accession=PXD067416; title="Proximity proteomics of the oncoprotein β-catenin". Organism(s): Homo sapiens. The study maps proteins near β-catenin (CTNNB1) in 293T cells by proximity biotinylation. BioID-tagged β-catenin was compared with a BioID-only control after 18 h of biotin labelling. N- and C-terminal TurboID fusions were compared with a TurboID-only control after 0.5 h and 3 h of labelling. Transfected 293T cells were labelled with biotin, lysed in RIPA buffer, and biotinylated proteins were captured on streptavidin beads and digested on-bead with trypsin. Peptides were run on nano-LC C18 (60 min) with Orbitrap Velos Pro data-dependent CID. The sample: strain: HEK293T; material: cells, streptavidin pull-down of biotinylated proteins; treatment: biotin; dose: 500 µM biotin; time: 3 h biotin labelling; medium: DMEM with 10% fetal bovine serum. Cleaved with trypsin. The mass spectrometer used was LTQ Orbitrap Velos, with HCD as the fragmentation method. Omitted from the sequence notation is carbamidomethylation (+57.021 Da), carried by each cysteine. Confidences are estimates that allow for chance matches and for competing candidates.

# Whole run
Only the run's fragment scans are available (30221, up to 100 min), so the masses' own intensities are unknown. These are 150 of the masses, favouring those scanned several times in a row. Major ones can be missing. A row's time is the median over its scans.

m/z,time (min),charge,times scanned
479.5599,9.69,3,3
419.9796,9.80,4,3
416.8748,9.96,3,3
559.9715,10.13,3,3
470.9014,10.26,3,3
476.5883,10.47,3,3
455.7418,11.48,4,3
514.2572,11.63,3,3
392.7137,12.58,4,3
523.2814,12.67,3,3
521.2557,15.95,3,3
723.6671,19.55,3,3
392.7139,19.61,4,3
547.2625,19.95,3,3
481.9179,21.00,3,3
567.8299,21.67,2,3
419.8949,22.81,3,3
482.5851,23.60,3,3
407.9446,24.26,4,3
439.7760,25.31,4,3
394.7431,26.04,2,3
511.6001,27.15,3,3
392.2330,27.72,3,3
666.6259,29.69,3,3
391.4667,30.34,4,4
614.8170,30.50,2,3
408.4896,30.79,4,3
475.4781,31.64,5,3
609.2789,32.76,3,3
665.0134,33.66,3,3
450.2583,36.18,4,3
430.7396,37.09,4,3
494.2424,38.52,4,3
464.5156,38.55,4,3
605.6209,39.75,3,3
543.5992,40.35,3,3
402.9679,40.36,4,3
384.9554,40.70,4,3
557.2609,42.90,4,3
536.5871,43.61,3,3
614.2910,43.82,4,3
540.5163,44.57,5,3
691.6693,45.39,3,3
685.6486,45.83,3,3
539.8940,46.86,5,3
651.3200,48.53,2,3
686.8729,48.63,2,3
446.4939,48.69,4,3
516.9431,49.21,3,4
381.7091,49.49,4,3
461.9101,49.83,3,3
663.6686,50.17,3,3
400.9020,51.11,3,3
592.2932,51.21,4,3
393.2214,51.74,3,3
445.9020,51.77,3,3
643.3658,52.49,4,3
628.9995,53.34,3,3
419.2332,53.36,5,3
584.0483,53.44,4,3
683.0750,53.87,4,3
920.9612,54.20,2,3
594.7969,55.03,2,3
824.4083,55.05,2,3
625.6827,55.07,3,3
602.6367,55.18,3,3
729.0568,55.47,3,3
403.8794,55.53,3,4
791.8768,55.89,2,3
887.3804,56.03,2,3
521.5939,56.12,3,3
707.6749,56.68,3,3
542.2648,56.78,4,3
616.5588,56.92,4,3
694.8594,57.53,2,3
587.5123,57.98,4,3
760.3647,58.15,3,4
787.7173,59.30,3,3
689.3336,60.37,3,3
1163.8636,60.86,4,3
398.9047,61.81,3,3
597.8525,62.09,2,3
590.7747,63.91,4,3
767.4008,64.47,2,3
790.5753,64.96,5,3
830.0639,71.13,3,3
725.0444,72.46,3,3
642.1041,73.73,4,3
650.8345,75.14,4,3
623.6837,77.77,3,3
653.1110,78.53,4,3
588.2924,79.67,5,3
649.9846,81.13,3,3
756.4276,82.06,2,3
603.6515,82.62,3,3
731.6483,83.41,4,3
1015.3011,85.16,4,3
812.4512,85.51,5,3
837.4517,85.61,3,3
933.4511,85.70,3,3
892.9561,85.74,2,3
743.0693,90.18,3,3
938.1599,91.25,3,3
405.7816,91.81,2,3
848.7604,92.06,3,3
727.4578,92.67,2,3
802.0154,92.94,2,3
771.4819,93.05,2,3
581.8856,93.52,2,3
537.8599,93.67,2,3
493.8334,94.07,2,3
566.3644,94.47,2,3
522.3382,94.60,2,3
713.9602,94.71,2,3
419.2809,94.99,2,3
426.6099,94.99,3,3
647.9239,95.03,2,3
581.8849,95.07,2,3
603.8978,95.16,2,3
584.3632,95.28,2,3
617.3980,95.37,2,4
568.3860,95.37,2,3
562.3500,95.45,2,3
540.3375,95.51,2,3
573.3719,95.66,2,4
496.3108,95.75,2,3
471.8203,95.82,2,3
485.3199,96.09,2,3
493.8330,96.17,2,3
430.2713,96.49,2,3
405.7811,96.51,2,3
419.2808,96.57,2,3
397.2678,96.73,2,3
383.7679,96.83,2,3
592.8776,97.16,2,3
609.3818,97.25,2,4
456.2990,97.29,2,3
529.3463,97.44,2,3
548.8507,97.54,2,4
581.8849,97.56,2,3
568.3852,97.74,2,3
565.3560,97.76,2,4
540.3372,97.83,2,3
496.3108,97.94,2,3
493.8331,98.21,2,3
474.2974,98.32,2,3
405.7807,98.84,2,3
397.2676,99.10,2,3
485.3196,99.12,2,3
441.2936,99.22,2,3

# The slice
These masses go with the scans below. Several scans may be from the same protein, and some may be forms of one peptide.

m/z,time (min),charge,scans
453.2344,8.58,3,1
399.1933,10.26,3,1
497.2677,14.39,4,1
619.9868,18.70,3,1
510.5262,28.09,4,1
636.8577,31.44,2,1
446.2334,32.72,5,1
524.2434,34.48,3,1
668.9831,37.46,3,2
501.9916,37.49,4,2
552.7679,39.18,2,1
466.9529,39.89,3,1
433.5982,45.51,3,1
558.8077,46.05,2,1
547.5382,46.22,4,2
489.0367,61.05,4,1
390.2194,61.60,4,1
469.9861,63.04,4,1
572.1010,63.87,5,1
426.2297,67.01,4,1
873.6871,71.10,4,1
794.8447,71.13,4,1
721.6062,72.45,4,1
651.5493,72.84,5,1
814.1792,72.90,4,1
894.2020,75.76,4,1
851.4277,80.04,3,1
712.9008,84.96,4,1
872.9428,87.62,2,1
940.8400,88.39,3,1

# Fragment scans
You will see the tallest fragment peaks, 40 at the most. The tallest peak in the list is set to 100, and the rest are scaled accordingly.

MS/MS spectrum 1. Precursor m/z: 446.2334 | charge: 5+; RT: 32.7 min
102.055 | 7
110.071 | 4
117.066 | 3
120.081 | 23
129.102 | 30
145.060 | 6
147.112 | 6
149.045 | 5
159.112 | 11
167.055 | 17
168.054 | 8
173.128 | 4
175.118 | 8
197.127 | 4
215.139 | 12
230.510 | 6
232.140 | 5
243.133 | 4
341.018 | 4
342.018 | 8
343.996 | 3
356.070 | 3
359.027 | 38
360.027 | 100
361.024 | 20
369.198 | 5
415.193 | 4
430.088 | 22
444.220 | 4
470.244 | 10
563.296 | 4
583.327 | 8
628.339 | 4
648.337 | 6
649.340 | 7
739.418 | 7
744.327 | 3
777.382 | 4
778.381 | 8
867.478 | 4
Fragment matches: 120.08 immonium F, 470.24 y4, 583.33 y5, 175.12 y1, 739.42 y7, 369.20 y3, 232.14 y2, 867.48 y8, 110.07 immonium H, 173.13 a2
Best match: ISGGNDKQGFPMKQGVLTHGR (fairly high)

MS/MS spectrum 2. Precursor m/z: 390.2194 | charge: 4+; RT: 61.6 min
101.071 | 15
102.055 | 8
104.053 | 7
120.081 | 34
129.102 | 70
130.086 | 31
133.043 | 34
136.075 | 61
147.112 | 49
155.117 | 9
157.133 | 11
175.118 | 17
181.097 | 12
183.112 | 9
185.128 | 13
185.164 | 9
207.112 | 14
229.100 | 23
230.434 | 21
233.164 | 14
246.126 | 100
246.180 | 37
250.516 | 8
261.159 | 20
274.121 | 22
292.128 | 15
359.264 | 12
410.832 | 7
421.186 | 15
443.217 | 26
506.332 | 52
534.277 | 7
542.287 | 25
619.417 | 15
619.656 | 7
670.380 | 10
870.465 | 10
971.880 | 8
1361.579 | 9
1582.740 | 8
Fragment matches: 136.08 immonium Y, 443.22 y3, 542.29 y4, 175.12 y1, 101.07 immonium Q, 185.13 b2, 157.13 a2, 870.47 y7, 670.38 y5, 102.06 immonium E, 104.05 immonium M
Best match: LAYQVLAEKVHMR (high)

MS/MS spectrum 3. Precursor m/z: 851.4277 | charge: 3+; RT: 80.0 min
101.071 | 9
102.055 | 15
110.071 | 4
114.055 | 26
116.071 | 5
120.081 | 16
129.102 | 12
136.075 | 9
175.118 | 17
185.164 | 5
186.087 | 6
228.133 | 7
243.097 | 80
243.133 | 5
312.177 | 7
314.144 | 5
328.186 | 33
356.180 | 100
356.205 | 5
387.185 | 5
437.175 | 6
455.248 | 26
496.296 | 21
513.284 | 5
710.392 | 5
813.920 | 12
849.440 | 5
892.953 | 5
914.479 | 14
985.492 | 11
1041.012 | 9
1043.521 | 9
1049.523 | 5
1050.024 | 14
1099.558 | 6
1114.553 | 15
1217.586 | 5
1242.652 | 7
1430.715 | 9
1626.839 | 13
Fragment matches: 356.18 b3, 243.10 b2, 328.19 a3, 114.06 b1, 455.25 b4, 496.30 y4, 175.12 y1, 120.08 immonium F, 1114.55 y10, 102.06 immonium E, 914.48 y8, 1626.84 y15, 813.92 y15++, 985.49 y19++, 1430.72 y13, 101.07 immonium Q, 1043.52 y9, 1041.01 y20-NH3++, 1242.65 y11, 312.18 y2, 228.13 int VQ, 186.09 int QG, 892.95 y17++, 849.44 y16++, 1049.52 y20++, 243.13 int EL, 710.39 y6, 513.28 int PVGMK, 314.14 int QGQ, 110.07 immonium H
Best match: (ac)-AELVQGQSAPVGMKAEGFVDALHR (fairly high)

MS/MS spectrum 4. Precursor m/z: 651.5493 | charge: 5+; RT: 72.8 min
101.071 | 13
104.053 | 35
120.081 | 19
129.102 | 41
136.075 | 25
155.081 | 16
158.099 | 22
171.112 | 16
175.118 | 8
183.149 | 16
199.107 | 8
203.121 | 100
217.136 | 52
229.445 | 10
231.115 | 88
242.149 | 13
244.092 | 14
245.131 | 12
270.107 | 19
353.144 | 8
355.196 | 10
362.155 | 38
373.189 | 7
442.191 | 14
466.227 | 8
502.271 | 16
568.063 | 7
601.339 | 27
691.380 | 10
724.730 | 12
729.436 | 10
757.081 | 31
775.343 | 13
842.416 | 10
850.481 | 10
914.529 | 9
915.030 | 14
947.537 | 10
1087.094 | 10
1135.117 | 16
Fragment matches: 203.12 a2, 231.12 b2, 217.14 int MI-CO, 362.16 b3, 104.05 immonium M, 757.08 y21+++, 601.34 y5, 120.08 immonium F, 270.11 int DGP, 1135.12 y21++, 171.11 int PT-CO, 502.27 y4, 155.08 int GP, 442.19 int PTGAD, 244.09 int QD, 915.03 y16++ isotope, 775.34 b7, 101.07 immonium Q, 242.15 int IQ, 245.13 int MI, 724.73 y20+++, 729.44 y6, 947.54 y8, 850.48 y15++, 914.53 y16++, 175.12 y1, 199.11 int PT, 373.19 int MIQ
Best match: MVMIQDGPLPTGADKPLRITGDAFKVQQAR (fairly high)

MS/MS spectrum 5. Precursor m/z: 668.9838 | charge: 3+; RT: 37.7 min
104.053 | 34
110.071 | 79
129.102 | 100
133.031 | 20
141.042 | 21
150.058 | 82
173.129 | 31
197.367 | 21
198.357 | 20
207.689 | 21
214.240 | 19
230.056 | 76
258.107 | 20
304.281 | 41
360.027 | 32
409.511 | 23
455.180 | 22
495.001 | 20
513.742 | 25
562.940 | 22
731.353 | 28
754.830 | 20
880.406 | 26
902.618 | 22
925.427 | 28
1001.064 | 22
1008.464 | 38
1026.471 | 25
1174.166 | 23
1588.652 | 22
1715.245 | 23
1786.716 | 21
Fragment matches: 150.06 y1, 110.07 immonium H, 1008.46 b10-H2O, 104.05 immonium M, 925.43 b9, 880.41 y8, 1026.47 b10, 513.74 b10++
Best match: HYRGPAGDATVASEKESVM (low)

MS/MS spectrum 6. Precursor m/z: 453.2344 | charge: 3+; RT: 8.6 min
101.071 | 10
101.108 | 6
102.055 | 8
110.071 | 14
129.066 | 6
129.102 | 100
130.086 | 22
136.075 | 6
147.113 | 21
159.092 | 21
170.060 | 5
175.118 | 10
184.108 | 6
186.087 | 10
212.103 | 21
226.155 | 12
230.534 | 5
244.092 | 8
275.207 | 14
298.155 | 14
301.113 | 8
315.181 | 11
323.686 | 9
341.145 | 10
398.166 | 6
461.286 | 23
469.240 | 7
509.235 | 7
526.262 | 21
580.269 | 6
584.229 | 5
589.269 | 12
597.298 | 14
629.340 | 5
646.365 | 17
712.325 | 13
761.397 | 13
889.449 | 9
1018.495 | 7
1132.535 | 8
Fragment matches: 129.10 y1-H2O, 461.29 y3, 130.09 y1-NH3, 212.10 int PN, 159.09 immonium W, 147.11 y1, 526.26 b5, 646.37 y5, 275.21 y2, 597.30 b6, 761.40 y6, 712.33 b7, 226.16 b2, 315.18 int WK, 341.15 int PNE, 186.09 int GQ, 101.07 immonium Q, 889.45 y8, 323.69 y5++, 1132.54 y10, 244.09 int NE, 301.11 int NEG, 102.06 immonium E, 469.24 b4, 1018.50 y9, 509.24 b5-NH3, 129.07 int GA, 580.27 b6-NH3, 398.17 int PNEG, 101.11 a1, 184.11 int PN-CO, 629.34 y5-NH3, 584.23 int PNEGAD
Best match: KPNEGADGQWKK (high)

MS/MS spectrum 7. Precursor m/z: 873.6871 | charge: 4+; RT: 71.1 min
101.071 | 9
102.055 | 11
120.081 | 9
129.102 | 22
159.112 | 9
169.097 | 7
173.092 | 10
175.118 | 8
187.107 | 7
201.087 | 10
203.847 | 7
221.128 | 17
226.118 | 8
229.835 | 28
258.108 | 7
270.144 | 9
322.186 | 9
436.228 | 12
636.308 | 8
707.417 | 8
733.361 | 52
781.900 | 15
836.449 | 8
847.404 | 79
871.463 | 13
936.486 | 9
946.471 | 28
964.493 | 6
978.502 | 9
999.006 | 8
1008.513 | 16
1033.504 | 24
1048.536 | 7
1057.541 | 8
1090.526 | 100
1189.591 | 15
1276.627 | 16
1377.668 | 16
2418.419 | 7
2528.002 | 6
Fragment matches: 1090.53 y10, 847.40 y7, 733.36 y6, 946.47 y8, 1033.50 y9, 1276.63 y12, 1377.67 y13, 1189.59 y11, 871.46 b17++, 436.23 y3, 102.06 immonium E, 173.09 int AE-CO, 201.09 int AE, 322.19 y2, 101.07 immonium Q, 159.11 int SV-CO, 120.08 immonium F, 1057.54 b21++, 175.12 y1, 999.01 b20-H2O++, 636.31 y5, 187.11 int SV, 1048.54 b21-H2O++, 258.11 int EQ, 169.10 int PA, 964.49 b19++
Best match: KLKTEQGGAHFSVSSLAEGSVTSVGSVNPAENFR at M+1 (fairly high)

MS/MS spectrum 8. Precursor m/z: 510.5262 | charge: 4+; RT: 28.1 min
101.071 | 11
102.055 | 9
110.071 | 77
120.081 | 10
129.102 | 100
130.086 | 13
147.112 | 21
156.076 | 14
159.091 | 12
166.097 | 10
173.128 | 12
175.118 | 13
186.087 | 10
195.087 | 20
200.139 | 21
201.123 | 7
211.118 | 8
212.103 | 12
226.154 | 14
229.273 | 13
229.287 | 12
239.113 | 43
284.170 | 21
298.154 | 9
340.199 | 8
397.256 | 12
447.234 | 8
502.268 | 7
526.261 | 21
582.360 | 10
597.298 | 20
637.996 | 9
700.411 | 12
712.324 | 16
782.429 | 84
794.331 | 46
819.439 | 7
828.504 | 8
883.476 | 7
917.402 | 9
Compared with scan 6, the neutral mass is about 681.39 Da heavier. Recurring here: scan 6's b2, b5, b6, b7 and y1.
Fragment matches: 129.10 y1-H2O, 110.07 immonium H, 147.11 y1, 284.17 y2, 526.26 b5, 597.30 b6, 712.32 b7, 226.15 b2, 130.09 y1-NH3, 700.41 y6, 159.09 immonium W, 397.26 y3, 101.07 immonium Q, 120.08 immonium F, 102.06 immonium E, 447.23 b12+++, 828.50 y7, 340.20 b3
Best match: KPNEGADGQWKKGFVLHK (high)

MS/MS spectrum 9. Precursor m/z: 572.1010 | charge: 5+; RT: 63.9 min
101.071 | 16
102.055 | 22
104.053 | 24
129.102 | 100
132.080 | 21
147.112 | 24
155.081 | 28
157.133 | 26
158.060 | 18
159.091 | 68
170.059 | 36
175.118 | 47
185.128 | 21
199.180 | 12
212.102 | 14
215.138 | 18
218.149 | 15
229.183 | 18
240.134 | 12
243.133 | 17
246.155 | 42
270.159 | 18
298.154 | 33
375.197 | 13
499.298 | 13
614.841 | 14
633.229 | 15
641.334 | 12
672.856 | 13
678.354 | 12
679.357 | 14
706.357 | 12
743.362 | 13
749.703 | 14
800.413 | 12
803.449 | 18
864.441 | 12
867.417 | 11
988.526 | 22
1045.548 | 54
Fragment matches: nothing assigned
Best match: no confident match

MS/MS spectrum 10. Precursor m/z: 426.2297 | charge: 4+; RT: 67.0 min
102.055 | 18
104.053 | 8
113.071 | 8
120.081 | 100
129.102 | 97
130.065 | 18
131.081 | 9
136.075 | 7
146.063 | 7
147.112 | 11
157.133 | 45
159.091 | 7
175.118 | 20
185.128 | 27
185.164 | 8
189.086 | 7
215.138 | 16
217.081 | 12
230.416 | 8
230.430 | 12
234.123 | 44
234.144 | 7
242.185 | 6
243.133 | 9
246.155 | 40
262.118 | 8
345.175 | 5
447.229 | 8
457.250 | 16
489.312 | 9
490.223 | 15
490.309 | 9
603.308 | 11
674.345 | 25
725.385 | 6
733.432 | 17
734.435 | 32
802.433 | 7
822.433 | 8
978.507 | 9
Fragment matches: 246.16 y2, 674.35 y6, 175.12 y1, 102.06 immonium E, 490.22 y4, 603.31 y5, 131.08 a2, 802.43 y7
Best match: ASELKEEIKALEDAR (fairly high)

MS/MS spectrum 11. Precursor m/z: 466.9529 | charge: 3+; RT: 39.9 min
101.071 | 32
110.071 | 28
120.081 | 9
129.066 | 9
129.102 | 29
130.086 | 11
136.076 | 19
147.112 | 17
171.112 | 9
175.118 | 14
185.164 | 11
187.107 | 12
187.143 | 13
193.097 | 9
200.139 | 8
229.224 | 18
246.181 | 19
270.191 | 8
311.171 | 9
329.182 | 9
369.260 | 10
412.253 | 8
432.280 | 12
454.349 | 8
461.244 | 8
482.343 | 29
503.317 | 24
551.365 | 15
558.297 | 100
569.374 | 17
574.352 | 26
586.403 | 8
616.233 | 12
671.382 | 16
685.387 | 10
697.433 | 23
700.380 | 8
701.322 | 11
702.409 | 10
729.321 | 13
Fragment matches: 101.07 immonium Q, 482.34 b4, 129.10 y1-H2O, 574.35 y6, 503.32 y5, 697.43 b6, 246.18 y2, 569.37 b5, 147.11 y1, 551.37 b5-H2O, 432.28 y4, 130.09 y1-NH3, 369.26 b3, 685.39 y7-NH3, 702.41 y7, 311.17 int LSQ-H2O, 329.18 int LSQ, 454.35 a4, 270.19 b2
Best match: IRVLSQQAASVVK (high)
Looks chimeric with: LGYEEHIPGQTR [z=3] - 171.11 b2, 175.12 y1, 461.24 y4, 558.30 y5, 671.38 y6, 729.32 b6

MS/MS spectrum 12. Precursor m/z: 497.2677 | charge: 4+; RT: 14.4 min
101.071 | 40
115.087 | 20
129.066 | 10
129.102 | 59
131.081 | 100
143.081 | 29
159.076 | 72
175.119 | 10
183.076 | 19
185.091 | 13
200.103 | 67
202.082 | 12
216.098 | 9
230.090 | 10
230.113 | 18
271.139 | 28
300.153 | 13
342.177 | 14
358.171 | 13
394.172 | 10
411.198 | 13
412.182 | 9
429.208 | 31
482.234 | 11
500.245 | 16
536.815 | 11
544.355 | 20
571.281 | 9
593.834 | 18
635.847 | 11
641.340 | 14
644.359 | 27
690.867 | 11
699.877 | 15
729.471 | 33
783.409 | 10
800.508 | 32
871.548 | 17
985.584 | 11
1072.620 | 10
Fragment matches: 131.08 a2, 159.08 b2, 200.10 int AQ, 129.10 y1-H2O, 101.07 immonium Q, 729.47 y6, 800.51 y7, 429.21 b5, 143.08 int AA, 271.14 int AAQ, 644.36 y12++, 544.36 y4, 115.09 int AA-CO, 230.11 b3, 593.83 y11++, 871.55 y8, 500.25 b6, 699.88 y13-NH3++, 342.18 int AAQA, 358.17 b4, 411.20 b5-H2O, 202.08 int NS, 482.23 b6-H2O, 536.82 y10++, 985.58 y9, 635.85 y12-NH3++, 129.07 int AG, 1072.62 y10, 412.18 b5-NH3, 571.28 b7, 216.10 int TN
Best match: SAAQAAAQTNSNAAGKQLRK (high)

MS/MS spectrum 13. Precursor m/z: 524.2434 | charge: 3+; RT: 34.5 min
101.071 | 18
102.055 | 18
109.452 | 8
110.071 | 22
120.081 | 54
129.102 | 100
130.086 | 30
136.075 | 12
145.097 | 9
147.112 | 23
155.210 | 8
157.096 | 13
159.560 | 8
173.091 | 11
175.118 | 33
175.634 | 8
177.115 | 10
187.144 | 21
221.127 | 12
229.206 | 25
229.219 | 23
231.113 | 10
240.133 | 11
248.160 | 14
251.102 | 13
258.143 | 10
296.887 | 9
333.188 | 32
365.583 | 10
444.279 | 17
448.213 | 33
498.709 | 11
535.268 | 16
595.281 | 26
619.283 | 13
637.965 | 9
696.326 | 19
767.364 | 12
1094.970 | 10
Fragment matches: 120.08 immonium F, 448.21 y4, 175.12 y1, 333.19 y3, 595.28 y5, 696.33 y6, 102.06 a1, 767.36 y7, 240.13 b2-H2O, 258.14 b2
Best match: EKECGVTATFDASR (high)

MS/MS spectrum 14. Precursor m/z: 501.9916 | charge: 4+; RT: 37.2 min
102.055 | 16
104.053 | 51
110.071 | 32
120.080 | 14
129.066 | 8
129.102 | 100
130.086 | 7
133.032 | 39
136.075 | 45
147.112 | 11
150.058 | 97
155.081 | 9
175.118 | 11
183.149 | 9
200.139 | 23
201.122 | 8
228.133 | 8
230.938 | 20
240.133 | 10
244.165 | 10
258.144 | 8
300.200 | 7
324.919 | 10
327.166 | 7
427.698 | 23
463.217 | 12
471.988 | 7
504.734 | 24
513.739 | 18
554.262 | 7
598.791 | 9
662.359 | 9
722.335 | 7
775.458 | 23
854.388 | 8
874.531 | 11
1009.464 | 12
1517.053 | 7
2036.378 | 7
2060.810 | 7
Fragment matches: 150.06 y1, 104.05 immonium M, 136.08 immonium Y, 110.07 immonium H, 504.73 b10-H2O++, 427.70 b8++, 513.74 b10++, 102.06 immonium E, 463.22 b9++, 240.13 int EK-H2O, 598.79 b12++, 155.08 int GP, 258.14 int EK, 201.12 int TV, 129.07 int AG, 854.39 b8, 722.34 y6, 554.26 b11-H2O++
Best match: HYRGPAGDATVASEKESVM (fairly high)

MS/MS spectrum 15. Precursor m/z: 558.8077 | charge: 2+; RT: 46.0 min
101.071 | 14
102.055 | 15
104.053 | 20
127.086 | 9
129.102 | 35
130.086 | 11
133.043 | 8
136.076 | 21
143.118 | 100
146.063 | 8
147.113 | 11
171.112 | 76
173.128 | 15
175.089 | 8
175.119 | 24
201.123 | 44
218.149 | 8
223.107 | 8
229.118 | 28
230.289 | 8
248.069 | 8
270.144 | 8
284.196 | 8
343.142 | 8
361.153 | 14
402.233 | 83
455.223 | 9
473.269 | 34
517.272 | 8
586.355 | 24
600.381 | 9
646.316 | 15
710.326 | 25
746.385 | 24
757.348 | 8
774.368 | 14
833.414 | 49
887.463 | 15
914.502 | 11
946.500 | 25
Fragment matches: 143.12 a2, 402.23 y4, 171.11 b2, 833.41 y8, 201.12 y2-NH3, 129.10 y1-H2O, 473.27 y5, 946.50 y9, 746.39 y7, 586.36 y6, 361.15 int LSC, 147.11 y1, 130.09 y1-NH3, 133.04 immonium C(cam), 218.15 y2, 343.14 int LSC-H2O, 248.07 int SC, 284.20 b3
Best match: AVLSCIAPSAK (high)

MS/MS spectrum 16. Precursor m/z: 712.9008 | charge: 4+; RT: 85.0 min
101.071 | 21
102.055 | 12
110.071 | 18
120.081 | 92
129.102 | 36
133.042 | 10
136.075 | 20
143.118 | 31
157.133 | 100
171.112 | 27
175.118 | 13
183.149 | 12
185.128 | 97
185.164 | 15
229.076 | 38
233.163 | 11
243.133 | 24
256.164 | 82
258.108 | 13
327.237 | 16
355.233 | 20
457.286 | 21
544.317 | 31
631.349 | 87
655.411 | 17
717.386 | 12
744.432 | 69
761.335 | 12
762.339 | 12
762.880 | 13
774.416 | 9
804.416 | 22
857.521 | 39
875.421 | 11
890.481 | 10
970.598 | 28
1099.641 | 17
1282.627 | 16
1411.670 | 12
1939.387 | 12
Fragment matches: 157.13 a2, 185.13 b2, 631.35 y6, 256.16 b3, 744.43 y7, 857.52 y8, 129.10 y1-H2O, 544.32 y5, 143.12 int AV-CO, 970.60 y9, 171.11 int AV, 243.13 int LE, 457.29 y4, 355.23 b4, 1099.64 y10, 327.24 a4, 102.06 immonium E
Best match: ALAVLGEEGTRPEALELELLLSSGRPK (fairly high)

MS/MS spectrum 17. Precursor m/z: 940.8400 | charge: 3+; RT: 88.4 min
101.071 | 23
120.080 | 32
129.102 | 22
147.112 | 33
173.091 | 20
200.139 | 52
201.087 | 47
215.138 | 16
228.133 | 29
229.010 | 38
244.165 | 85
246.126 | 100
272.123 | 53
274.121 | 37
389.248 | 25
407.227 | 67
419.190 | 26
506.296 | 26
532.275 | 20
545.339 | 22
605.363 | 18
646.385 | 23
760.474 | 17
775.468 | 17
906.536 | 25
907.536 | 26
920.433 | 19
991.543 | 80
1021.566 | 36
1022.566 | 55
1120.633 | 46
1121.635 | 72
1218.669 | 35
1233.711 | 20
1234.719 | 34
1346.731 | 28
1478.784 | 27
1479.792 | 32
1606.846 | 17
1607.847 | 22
Fragment matches: 244.17 y2, 991.54 y9, 407.23 y3, 272.12 b3, 200.14 int LN-CO, 201.09 b2, 1218.67 y11, 147.11 y1, 120.08 immonium F, 228.13 int LN, 1346.73 y12, 506.30 y4, 419.19 b4, 101.07 immonium Q, 129.10 y1-H2O, 532.28 b5, 173.09 a2, 920.43 b9, 605.36 y5, 775.47 y7, 215.14 int LT
Best match: AEAFLTADTILNTLQNISEGLVVYPK (high)

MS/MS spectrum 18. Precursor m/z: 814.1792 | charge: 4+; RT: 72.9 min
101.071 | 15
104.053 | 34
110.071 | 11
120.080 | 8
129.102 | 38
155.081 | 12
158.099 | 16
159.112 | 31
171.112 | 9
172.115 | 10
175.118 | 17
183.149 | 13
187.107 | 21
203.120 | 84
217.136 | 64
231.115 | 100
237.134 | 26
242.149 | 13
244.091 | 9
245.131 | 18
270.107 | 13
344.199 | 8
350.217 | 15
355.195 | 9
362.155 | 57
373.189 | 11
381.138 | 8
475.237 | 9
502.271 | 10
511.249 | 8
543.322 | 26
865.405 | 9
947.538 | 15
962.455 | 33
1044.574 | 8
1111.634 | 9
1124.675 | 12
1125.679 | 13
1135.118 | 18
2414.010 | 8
Same neutral mass as scan 4, at another charge and at about the same time. The peaks in common include that scan's b2, b3, y1, y4, y8 and y21++.
Fragment matches: 231.12 b2, 203.12 a2, 217.14 int MI-CO, 362.16 b3, 104.05 immonium M, 245.13 int MI, 1135.12 y21++, 175.12 y1, 101.07 immonium Q, 947.54 y8, 242.15 int IQ, 270.11 int DGP, 155.08 int GP, 373.19 int MIQ, 502.27 y4, 244.09 int QD, 475.24 b4, 120.08 immonium F, 344.20 int VMI
Best match: MVMIQDGPLPTGADKPLRITGDAFKVQQAR (low)

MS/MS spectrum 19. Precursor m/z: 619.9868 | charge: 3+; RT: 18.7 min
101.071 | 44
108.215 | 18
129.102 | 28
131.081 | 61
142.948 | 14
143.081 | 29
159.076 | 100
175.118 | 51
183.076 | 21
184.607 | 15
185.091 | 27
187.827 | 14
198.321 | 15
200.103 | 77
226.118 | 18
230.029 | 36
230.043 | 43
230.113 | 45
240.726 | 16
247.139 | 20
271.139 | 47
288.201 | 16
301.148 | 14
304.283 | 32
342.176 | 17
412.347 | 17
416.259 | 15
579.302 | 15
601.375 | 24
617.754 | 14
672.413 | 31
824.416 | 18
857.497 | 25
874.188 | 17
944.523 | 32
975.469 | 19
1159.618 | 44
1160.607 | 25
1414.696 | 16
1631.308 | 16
Compared with scan 12, the neutral mass is about 128.10 Da lighter. The peaks in common include scan 12's b2 and b3. Moved by the same mass: that scan's y4 to 416.26 (y3 here), y6 to 601.38 (y5 here), y7 to 672.41 (y6 here), y9 to 857.50 (y8 here), y10 to 944.52 (y9 here).
Fragment matches: 159.08 b2, 200.10 int AAG, 131.08 a2, 175.12 y1, 271.14 int AAQ, 230.11 b3, 101.07 immonium Q, 1159.62 y11, 944.52 y9, 672.41 y6, 857.50 y8, 601.38 y5, 342.18 int AAQA, 288.20 y2, 416.26 y3, 301.15 int AQT
Best match: SAAQAAAQTNSNAAGKQLR (high)

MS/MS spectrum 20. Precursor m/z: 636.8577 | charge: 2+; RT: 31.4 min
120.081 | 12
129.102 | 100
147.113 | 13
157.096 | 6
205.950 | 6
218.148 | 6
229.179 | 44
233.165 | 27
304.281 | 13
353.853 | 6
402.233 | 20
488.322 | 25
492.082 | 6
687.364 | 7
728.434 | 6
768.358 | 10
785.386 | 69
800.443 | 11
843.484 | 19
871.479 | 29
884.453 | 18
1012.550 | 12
Relative to scan 15, the neutral mass is about 156.10 Da heavier. The peaks in common include that scan's y1, y2 and y4.
Fragment matches: 129.10 y1-H2O, 871.48 b8, 402.23 y4, 843.48 a8, 147.11 y1, 800.44 b7, 687.36 b6, 218.15 y2
Best match: RAVLSCIAPSAK (fairly high)

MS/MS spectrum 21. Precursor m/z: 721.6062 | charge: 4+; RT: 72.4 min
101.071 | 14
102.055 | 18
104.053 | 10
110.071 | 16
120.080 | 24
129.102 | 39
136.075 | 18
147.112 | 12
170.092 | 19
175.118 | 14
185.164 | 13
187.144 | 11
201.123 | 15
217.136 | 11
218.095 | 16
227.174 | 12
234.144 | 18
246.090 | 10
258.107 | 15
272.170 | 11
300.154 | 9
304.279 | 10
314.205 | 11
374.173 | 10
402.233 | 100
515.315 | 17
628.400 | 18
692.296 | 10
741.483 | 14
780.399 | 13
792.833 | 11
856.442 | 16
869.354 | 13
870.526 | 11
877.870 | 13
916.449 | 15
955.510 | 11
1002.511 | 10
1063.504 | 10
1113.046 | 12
Fragment matches: 402.23 y4, 129.10 y1-H2O, 120.08 immonium F, 234.14 y2, 628.40 y6, 102.06 immonium E, 515.32 y5, 110.07 immonium H, 258.11 int QE, 101.07 immonium Q, 741.48 y7, 877.87 b16-H2O++, 227.17 int IL, 147.11 y1, 1113.05 y20-NH3++, 870.53 y8, 792.83 b14++, 692.30 b12++
Best match: CRNGPGFHNDIDSNSTIQEILIPASK (fairly high)

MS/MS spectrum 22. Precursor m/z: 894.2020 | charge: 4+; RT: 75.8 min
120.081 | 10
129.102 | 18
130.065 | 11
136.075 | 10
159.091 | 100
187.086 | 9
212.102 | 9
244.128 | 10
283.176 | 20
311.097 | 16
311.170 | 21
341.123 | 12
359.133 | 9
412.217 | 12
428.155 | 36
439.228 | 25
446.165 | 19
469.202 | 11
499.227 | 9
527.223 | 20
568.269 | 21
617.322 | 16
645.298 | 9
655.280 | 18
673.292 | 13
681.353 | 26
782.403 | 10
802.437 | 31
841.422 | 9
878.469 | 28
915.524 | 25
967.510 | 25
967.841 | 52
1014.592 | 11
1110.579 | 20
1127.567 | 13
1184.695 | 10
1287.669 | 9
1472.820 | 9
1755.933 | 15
Fragment matches: 159.09 immonium W, 967.84 y28+++ isotope, 428.16 b4-H2O, 802.44 y8, 878.47 y17++, 967.51 y28+++, 915.52 y9, 439.23 int PGGVQ, 568.27 int PGGVQE, 311.17 int PGGV, 1110.58 y21++, 527.22 b5-H2O, 446.17 b4, 129.10 y1-H2O, 655.28 b7-H2O, 617.32 y6, 1755.93 y17, 673.29 b7, 341.12 b3-H2O, 412.22 int PADK, 1014.59 y10, 244.13 int DK, 136.08 immonium Y, 1184.70 y12, 359.13 b3, 212.10 int PGG, 645.30 a7, 1472.82 y14
Best match: GDWSVGAPGGVQEITYTVPADKCGLVIGKGGENIK at M+1 (medium) or GDWSVGAPGGVQ(deam)EITYTVPADKCGLVIGKGGENIK (very low)
The 1 Da shift has two readings: isotope or deamidation.

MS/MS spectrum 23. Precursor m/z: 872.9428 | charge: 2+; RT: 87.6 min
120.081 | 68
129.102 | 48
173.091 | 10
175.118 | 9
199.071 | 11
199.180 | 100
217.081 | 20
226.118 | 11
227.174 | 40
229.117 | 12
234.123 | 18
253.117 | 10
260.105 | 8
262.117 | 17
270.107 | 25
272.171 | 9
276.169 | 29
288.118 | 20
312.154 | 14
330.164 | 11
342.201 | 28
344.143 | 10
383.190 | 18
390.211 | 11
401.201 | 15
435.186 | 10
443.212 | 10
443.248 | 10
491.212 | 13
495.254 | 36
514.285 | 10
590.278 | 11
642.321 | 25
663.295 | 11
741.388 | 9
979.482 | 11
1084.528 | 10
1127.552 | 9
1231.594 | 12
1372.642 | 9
Fragment matches: 199.18 a2, 120.08 immonium F, 227.17 b2, 495.25 y4, 276.17 int FK, 342.20 b3, 642.32 y5, 270.11 int DTA-H2O, 288.12 int DTA, 217.08 int DT, 234.12 int NF-CO, 262.12 int NF, 401.20 int LDTA, 312.15 int LDT-H2O, 491.21 int FDLD, 229.12 int LD, 1231.59 y10, 390.21 int FKN, 330.16 int LDT, 199.07 int DT-H2O, 443.25 b4, 344.14 int DLD, 173.09 int TA, 514.29 b5, 253.12 y2, 435.19 int DTAF, 443.21 int DLDV, 1084.53 y9, 741.39 y6
Best match: LLDTAFDLDVFKNFS (high)

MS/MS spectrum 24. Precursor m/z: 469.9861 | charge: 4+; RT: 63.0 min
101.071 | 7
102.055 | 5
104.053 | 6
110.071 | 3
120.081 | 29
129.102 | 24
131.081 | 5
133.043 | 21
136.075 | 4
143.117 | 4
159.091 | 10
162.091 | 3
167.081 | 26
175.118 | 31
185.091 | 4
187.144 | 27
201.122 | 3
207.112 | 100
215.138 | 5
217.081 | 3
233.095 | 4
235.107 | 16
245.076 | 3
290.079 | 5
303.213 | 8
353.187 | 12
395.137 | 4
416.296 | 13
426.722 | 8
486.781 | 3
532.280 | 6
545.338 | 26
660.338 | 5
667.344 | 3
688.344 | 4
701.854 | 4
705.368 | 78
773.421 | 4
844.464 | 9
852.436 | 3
Fragment matches: 175.12 y1, 159.09 immonium W, 844.46 y7, 101.07 immonium Q, 532.28 y4, 104.05 immonium M, 102.06 a1, 660.34 y5, 773.42 y6, 701.85 y11++, 233.10 a2, 486.78 y8++
Best match: EMTLDEWKAIQNKDR (high)

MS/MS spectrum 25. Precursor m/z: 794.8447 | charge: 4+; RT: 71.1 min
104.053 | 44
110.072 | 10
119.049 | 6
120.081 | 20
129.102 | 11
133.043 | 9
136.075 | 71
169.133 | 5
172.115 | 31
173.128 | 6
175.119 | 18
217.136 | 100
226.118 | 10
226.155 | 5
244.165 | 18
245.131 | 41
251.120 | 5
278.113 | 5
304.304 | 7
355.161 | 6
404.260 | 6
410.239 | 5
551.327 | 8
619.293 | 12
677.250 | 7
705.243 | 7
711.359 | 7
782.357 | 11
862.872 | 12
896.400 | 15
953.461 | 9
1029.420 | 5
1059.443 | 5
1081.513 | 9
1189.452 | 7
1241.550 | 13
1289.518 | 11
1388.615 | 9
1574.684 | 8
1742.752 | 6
Fragment matches: 217.14 a2, 104.05 immonium M, 245.13 b2, 120.08 immonium F, 175.12 y1, 1241.55 y9, 862.87 y14-H2O++, 226.12 int PQ, 110.07 immonium H, 953.46 y7, 1081.51 y8, 133.04 immonium C(cam), 1388.62 y10, 551.33 y4, 1574.68 y12, 711.36 y5, 404.26 y3, 355.16 int PAGE, 1742.75 y14
Best match: MLMFECHPQVCPAGEFCQNQCFTKR at M+1 (fairly high)

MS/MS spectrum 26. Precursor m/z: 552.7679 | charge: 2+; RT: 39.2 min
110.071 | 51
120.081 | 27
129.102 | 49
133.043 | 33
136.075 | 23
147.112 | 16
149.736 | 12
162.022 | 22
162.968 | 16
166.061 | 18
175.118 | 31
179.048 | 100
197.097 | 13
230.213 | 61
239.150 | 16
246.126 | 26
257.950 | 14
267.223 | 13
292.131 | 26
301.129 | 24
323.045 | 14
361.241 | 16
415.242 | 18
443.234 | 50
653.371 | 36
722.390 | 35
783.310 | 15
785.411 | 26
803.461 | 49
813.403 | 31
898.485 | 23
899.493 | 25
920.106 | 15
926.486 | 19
Fragment matches: 179.05 y1, 443.23 b4, 653.37 b6, 133.04 immonium C(cam), 813.40 b7, 292.13 y2, 785.41 a7, 899.49 a8 isotope, 898.49 a8, 926.49 b8, 415.24 a4
Best match: RTGQPLCIC (high)

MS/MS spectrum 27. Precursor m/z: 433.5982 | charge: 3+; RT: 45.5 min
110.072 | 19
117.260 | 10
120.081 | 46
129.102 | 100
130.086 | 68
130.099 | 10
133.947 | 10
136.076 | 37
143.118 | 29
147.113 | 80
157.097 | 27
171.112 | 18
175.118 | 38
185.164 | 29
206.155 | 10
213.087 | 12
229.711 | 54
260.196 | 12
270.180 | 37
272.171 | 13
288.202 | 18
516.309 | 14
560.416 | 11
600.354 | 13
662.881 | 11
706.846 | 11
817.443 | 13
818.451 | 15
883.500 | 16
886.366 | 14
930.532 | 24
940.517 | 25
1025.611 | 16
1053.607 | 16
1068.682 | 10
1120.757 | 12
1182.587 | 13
Fragment matches: 129.10 a2, 147.11 y1, 130.09 y1-NH3, 270.18 b3, 143.12 int GL-CO, 157.10 b2, 930.53 y9, 171.11 int GL, 817.44 y8, 600.35 y12++, 260.20 y2
Best match: VGLVIGRGGETIK (high)

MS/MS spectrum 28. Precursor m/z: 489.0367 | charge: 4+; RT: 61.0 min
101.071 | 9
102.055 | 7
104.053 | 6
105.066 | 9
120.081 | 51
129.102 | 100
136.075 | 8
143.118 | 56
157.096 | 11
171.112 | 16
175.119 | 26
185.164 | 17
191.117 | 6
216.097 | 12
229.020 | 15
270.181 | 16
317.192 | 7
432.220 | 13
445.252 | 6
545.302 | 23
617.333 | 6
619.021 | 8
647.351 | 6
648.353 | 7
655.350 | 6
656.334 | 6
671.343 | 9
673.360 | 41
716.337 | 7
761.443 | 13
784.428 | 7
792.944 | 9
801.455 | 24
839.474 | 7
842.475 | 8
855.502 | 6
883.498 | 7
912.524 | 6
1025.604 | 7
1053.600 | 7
Relative to scan 27, this peptide measures about 654.34 Da heavier. Shared peaks include scan 27's b2 and b3. Moved by the same mass: that scan's y1 to 801.46 (y6 here).
Fragment matches: 129.10 a2, 143.12 int GL-CO, 673.36 y5, 175.12 y1, 801.46 y6, 545.30 y4, 171.11 int GL, 270.18 b3, 432.22 y3, 157.10 b2, 101.07 immonium Q, 792.94 y14++, 842.48 y15++, 102.06 immonium E, 784.43 y6-NH3, 656.33 y5-NH3, 655.35 y5-H2O
Best match: VGLVIGRGGETIKQLQER (fairly high)

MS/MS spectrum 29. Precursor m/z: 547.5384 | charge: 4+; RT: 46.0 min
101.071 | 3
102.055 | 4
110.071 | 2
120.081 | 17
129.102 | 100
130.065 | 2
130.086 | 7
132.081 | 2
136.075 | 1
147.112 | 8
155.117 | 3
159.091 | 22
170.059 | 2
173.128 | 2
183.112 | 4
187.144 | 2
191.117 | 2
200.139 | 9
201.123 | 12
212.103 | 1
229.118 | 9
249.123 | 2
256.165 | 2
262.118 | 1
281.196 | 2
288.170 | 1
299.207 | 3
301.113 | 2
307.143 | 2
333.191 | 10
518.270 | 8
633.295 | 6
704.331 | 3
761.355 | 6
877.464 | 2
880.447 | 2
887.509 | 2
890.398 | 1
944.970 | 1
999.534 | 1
Fragment matches: 129.10 y1-H2O, 159.09 immonium W, 120.08 immonium F, 201.12 int VE-CO, 333.19 y2, 229.12 int VE, 200.14 b2, 147.11 y1, 518.27 y4, 130.09 y1-NH3, 633.30 y5, 761.36 y7, 183.11 b2-NH3, 102.06 immonium E, 101.07 immonium Q, 299.21 b3, 704.33 y6, 880.45 y15++, 301.11 int NEG, 281.20 b3-H2O, 212.10 int PN, 262.12 int FN, 890.40 y8, 944.97 y16++
Best match: AKVEFNIRKPNEGADGQWK (high)

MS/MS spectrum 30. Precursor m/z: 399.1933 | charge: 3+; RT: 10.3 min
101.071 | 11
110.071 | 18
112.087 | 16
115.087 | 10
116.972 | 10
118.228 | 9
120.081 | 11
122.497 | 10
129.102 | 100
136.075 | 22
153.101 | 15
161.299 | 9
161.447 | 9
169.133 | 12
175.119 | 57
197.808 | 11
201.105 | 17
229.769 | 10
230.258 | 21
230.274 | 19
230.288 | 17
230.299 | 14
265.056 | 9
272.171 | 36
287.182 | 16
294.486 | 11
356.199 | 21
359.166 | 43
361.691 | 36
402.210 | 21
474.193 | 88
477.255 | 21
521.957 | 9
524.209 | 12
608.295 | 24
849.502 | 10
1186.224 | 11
Fragment matches: 474.19 b4, 175.12 y1, 359.17 b3, 361.69 y5++, 608.30 y4-NH3, 136.08 immonium Y, 477.26 y3-NH3, 112.09 immonium R-NH3
Best match: DSRDPMYRR (fairly high)

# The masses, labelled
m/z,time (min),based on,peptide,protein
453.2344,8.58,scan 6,KPNEGADGQWKK,SERBP1
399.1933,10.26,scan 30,DSRDPMYRR,NCOA5
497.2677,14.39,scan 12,SAAQAAAQTNSNAAGKQLRK,SERBP1
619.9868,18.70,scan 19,SAAQAAAQTNSNAAGKQLR,SERBP1
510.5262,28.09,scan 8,KPNEGADGQWKKGFVLHK,SERBP1
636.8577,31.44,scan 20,RAVLSCIAPSAK,NCAPG
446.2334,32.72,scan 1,ISGGNDKQGFPMKQGVLTHGR,RPS6
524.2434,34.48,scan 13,EKECGVTATFDASR,NUMB
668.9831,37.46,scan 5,HYRGPAGDATVASEKESVM (uncertain),"SLC1A5, if the peptide is right"
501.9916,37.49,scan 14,HYRGPAGDATVASEKESVM,SLC1A5
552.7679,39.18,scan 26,RTGQPLCIC,HARS1
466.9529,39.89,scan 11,IRVLSQQAASVVK,ADSL
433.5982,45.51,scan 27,VGLVIGRGGETIK,FUBP3
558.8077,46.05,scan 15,AVLSCIAPSAK,NCAPG
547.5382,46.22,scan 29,AKVEFNIRKPNEGADGQWK,SERBP1
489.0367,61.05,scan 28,VGLVIGRGGETIKQLQER,FUBP3
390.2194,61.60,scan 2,LAYQVLAEKVHMR,NCAPG
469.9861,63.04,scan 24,EMTLDEWKAIQNKDR,SERBP1
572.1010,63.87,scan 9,unlabelled,-
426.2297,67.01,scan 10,ASELKEEIKALEDAR,NCAPG
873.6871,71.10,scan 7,KLKTEQGGAHFSVSSLAEGSVTSVGSVNPAENFR at M+1,XRCC5
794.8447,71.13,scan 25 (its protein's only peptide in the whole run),MLMFECHPQVCPAGEFCQNQCFTKR at M+1,NSD2 (rests on one peptide)
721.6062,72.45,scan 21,CRNGPGFHNDIDSNSTIQEILIPASK,FUBP3
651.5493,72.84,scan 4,MVMIQDGPLPTGADKPLRITGDAFKVQQAR,FUBP3
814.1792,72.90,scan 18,MVMIQDGPLPTGADKPLRITGDAFKVQQAR (uncertain),"FUBP3, if the peptide is right"
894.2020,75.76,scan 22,GDWSVGAPGGVQEITYTVPADKCGLVIGKGGENIK at M+1 (uncertain),FUBP3
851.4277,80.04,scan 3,(ac)-AELVQGQSAPVGMKAEGFVDALHR,FUBP3
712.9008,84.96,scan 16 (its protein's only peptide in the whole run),ALAVLGEEGTRPEALELELLLSSGRPK,HPS6 (rests on one peptide)
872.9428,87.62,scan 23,LLDTAFDLDVFKNFS,OGDH
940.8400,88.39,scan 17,AEAFLTADTILNTLQNISEGLVVYPK,ADSL

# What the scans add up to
- Scans 2, 10, 15 and 20: 4 peptides of Condensin complex subunit 3 (NCAPG, Q9BPX3). These scans cover residues 197-208, 227-239 and 518-532 of its 1015 residues.
- Scans 3, 4, 21, 22, 27 and 28: 6 peptides of Far upstream element-binding protein 3 (FUBP3, Q96I24). These scans cover residues 2-25, 148-191, 196-225 and 344-378 of its 572 residues. Scan 18 may belong here too.
- Scans 6, 8, 12, 19, 24 and 29: 6 peptides of SERPINE1 mRNA-binding protein 1 (SERBP1, Q8NC51). These scans cover residues 53-72 and 287-327 of its 408 residues.
- Scans 11 and 17: 2 peptides of Adenylosuccinate lyase (ADSL, P30566). These scans cover residues 342-367 and 403-415 of its 484 residues.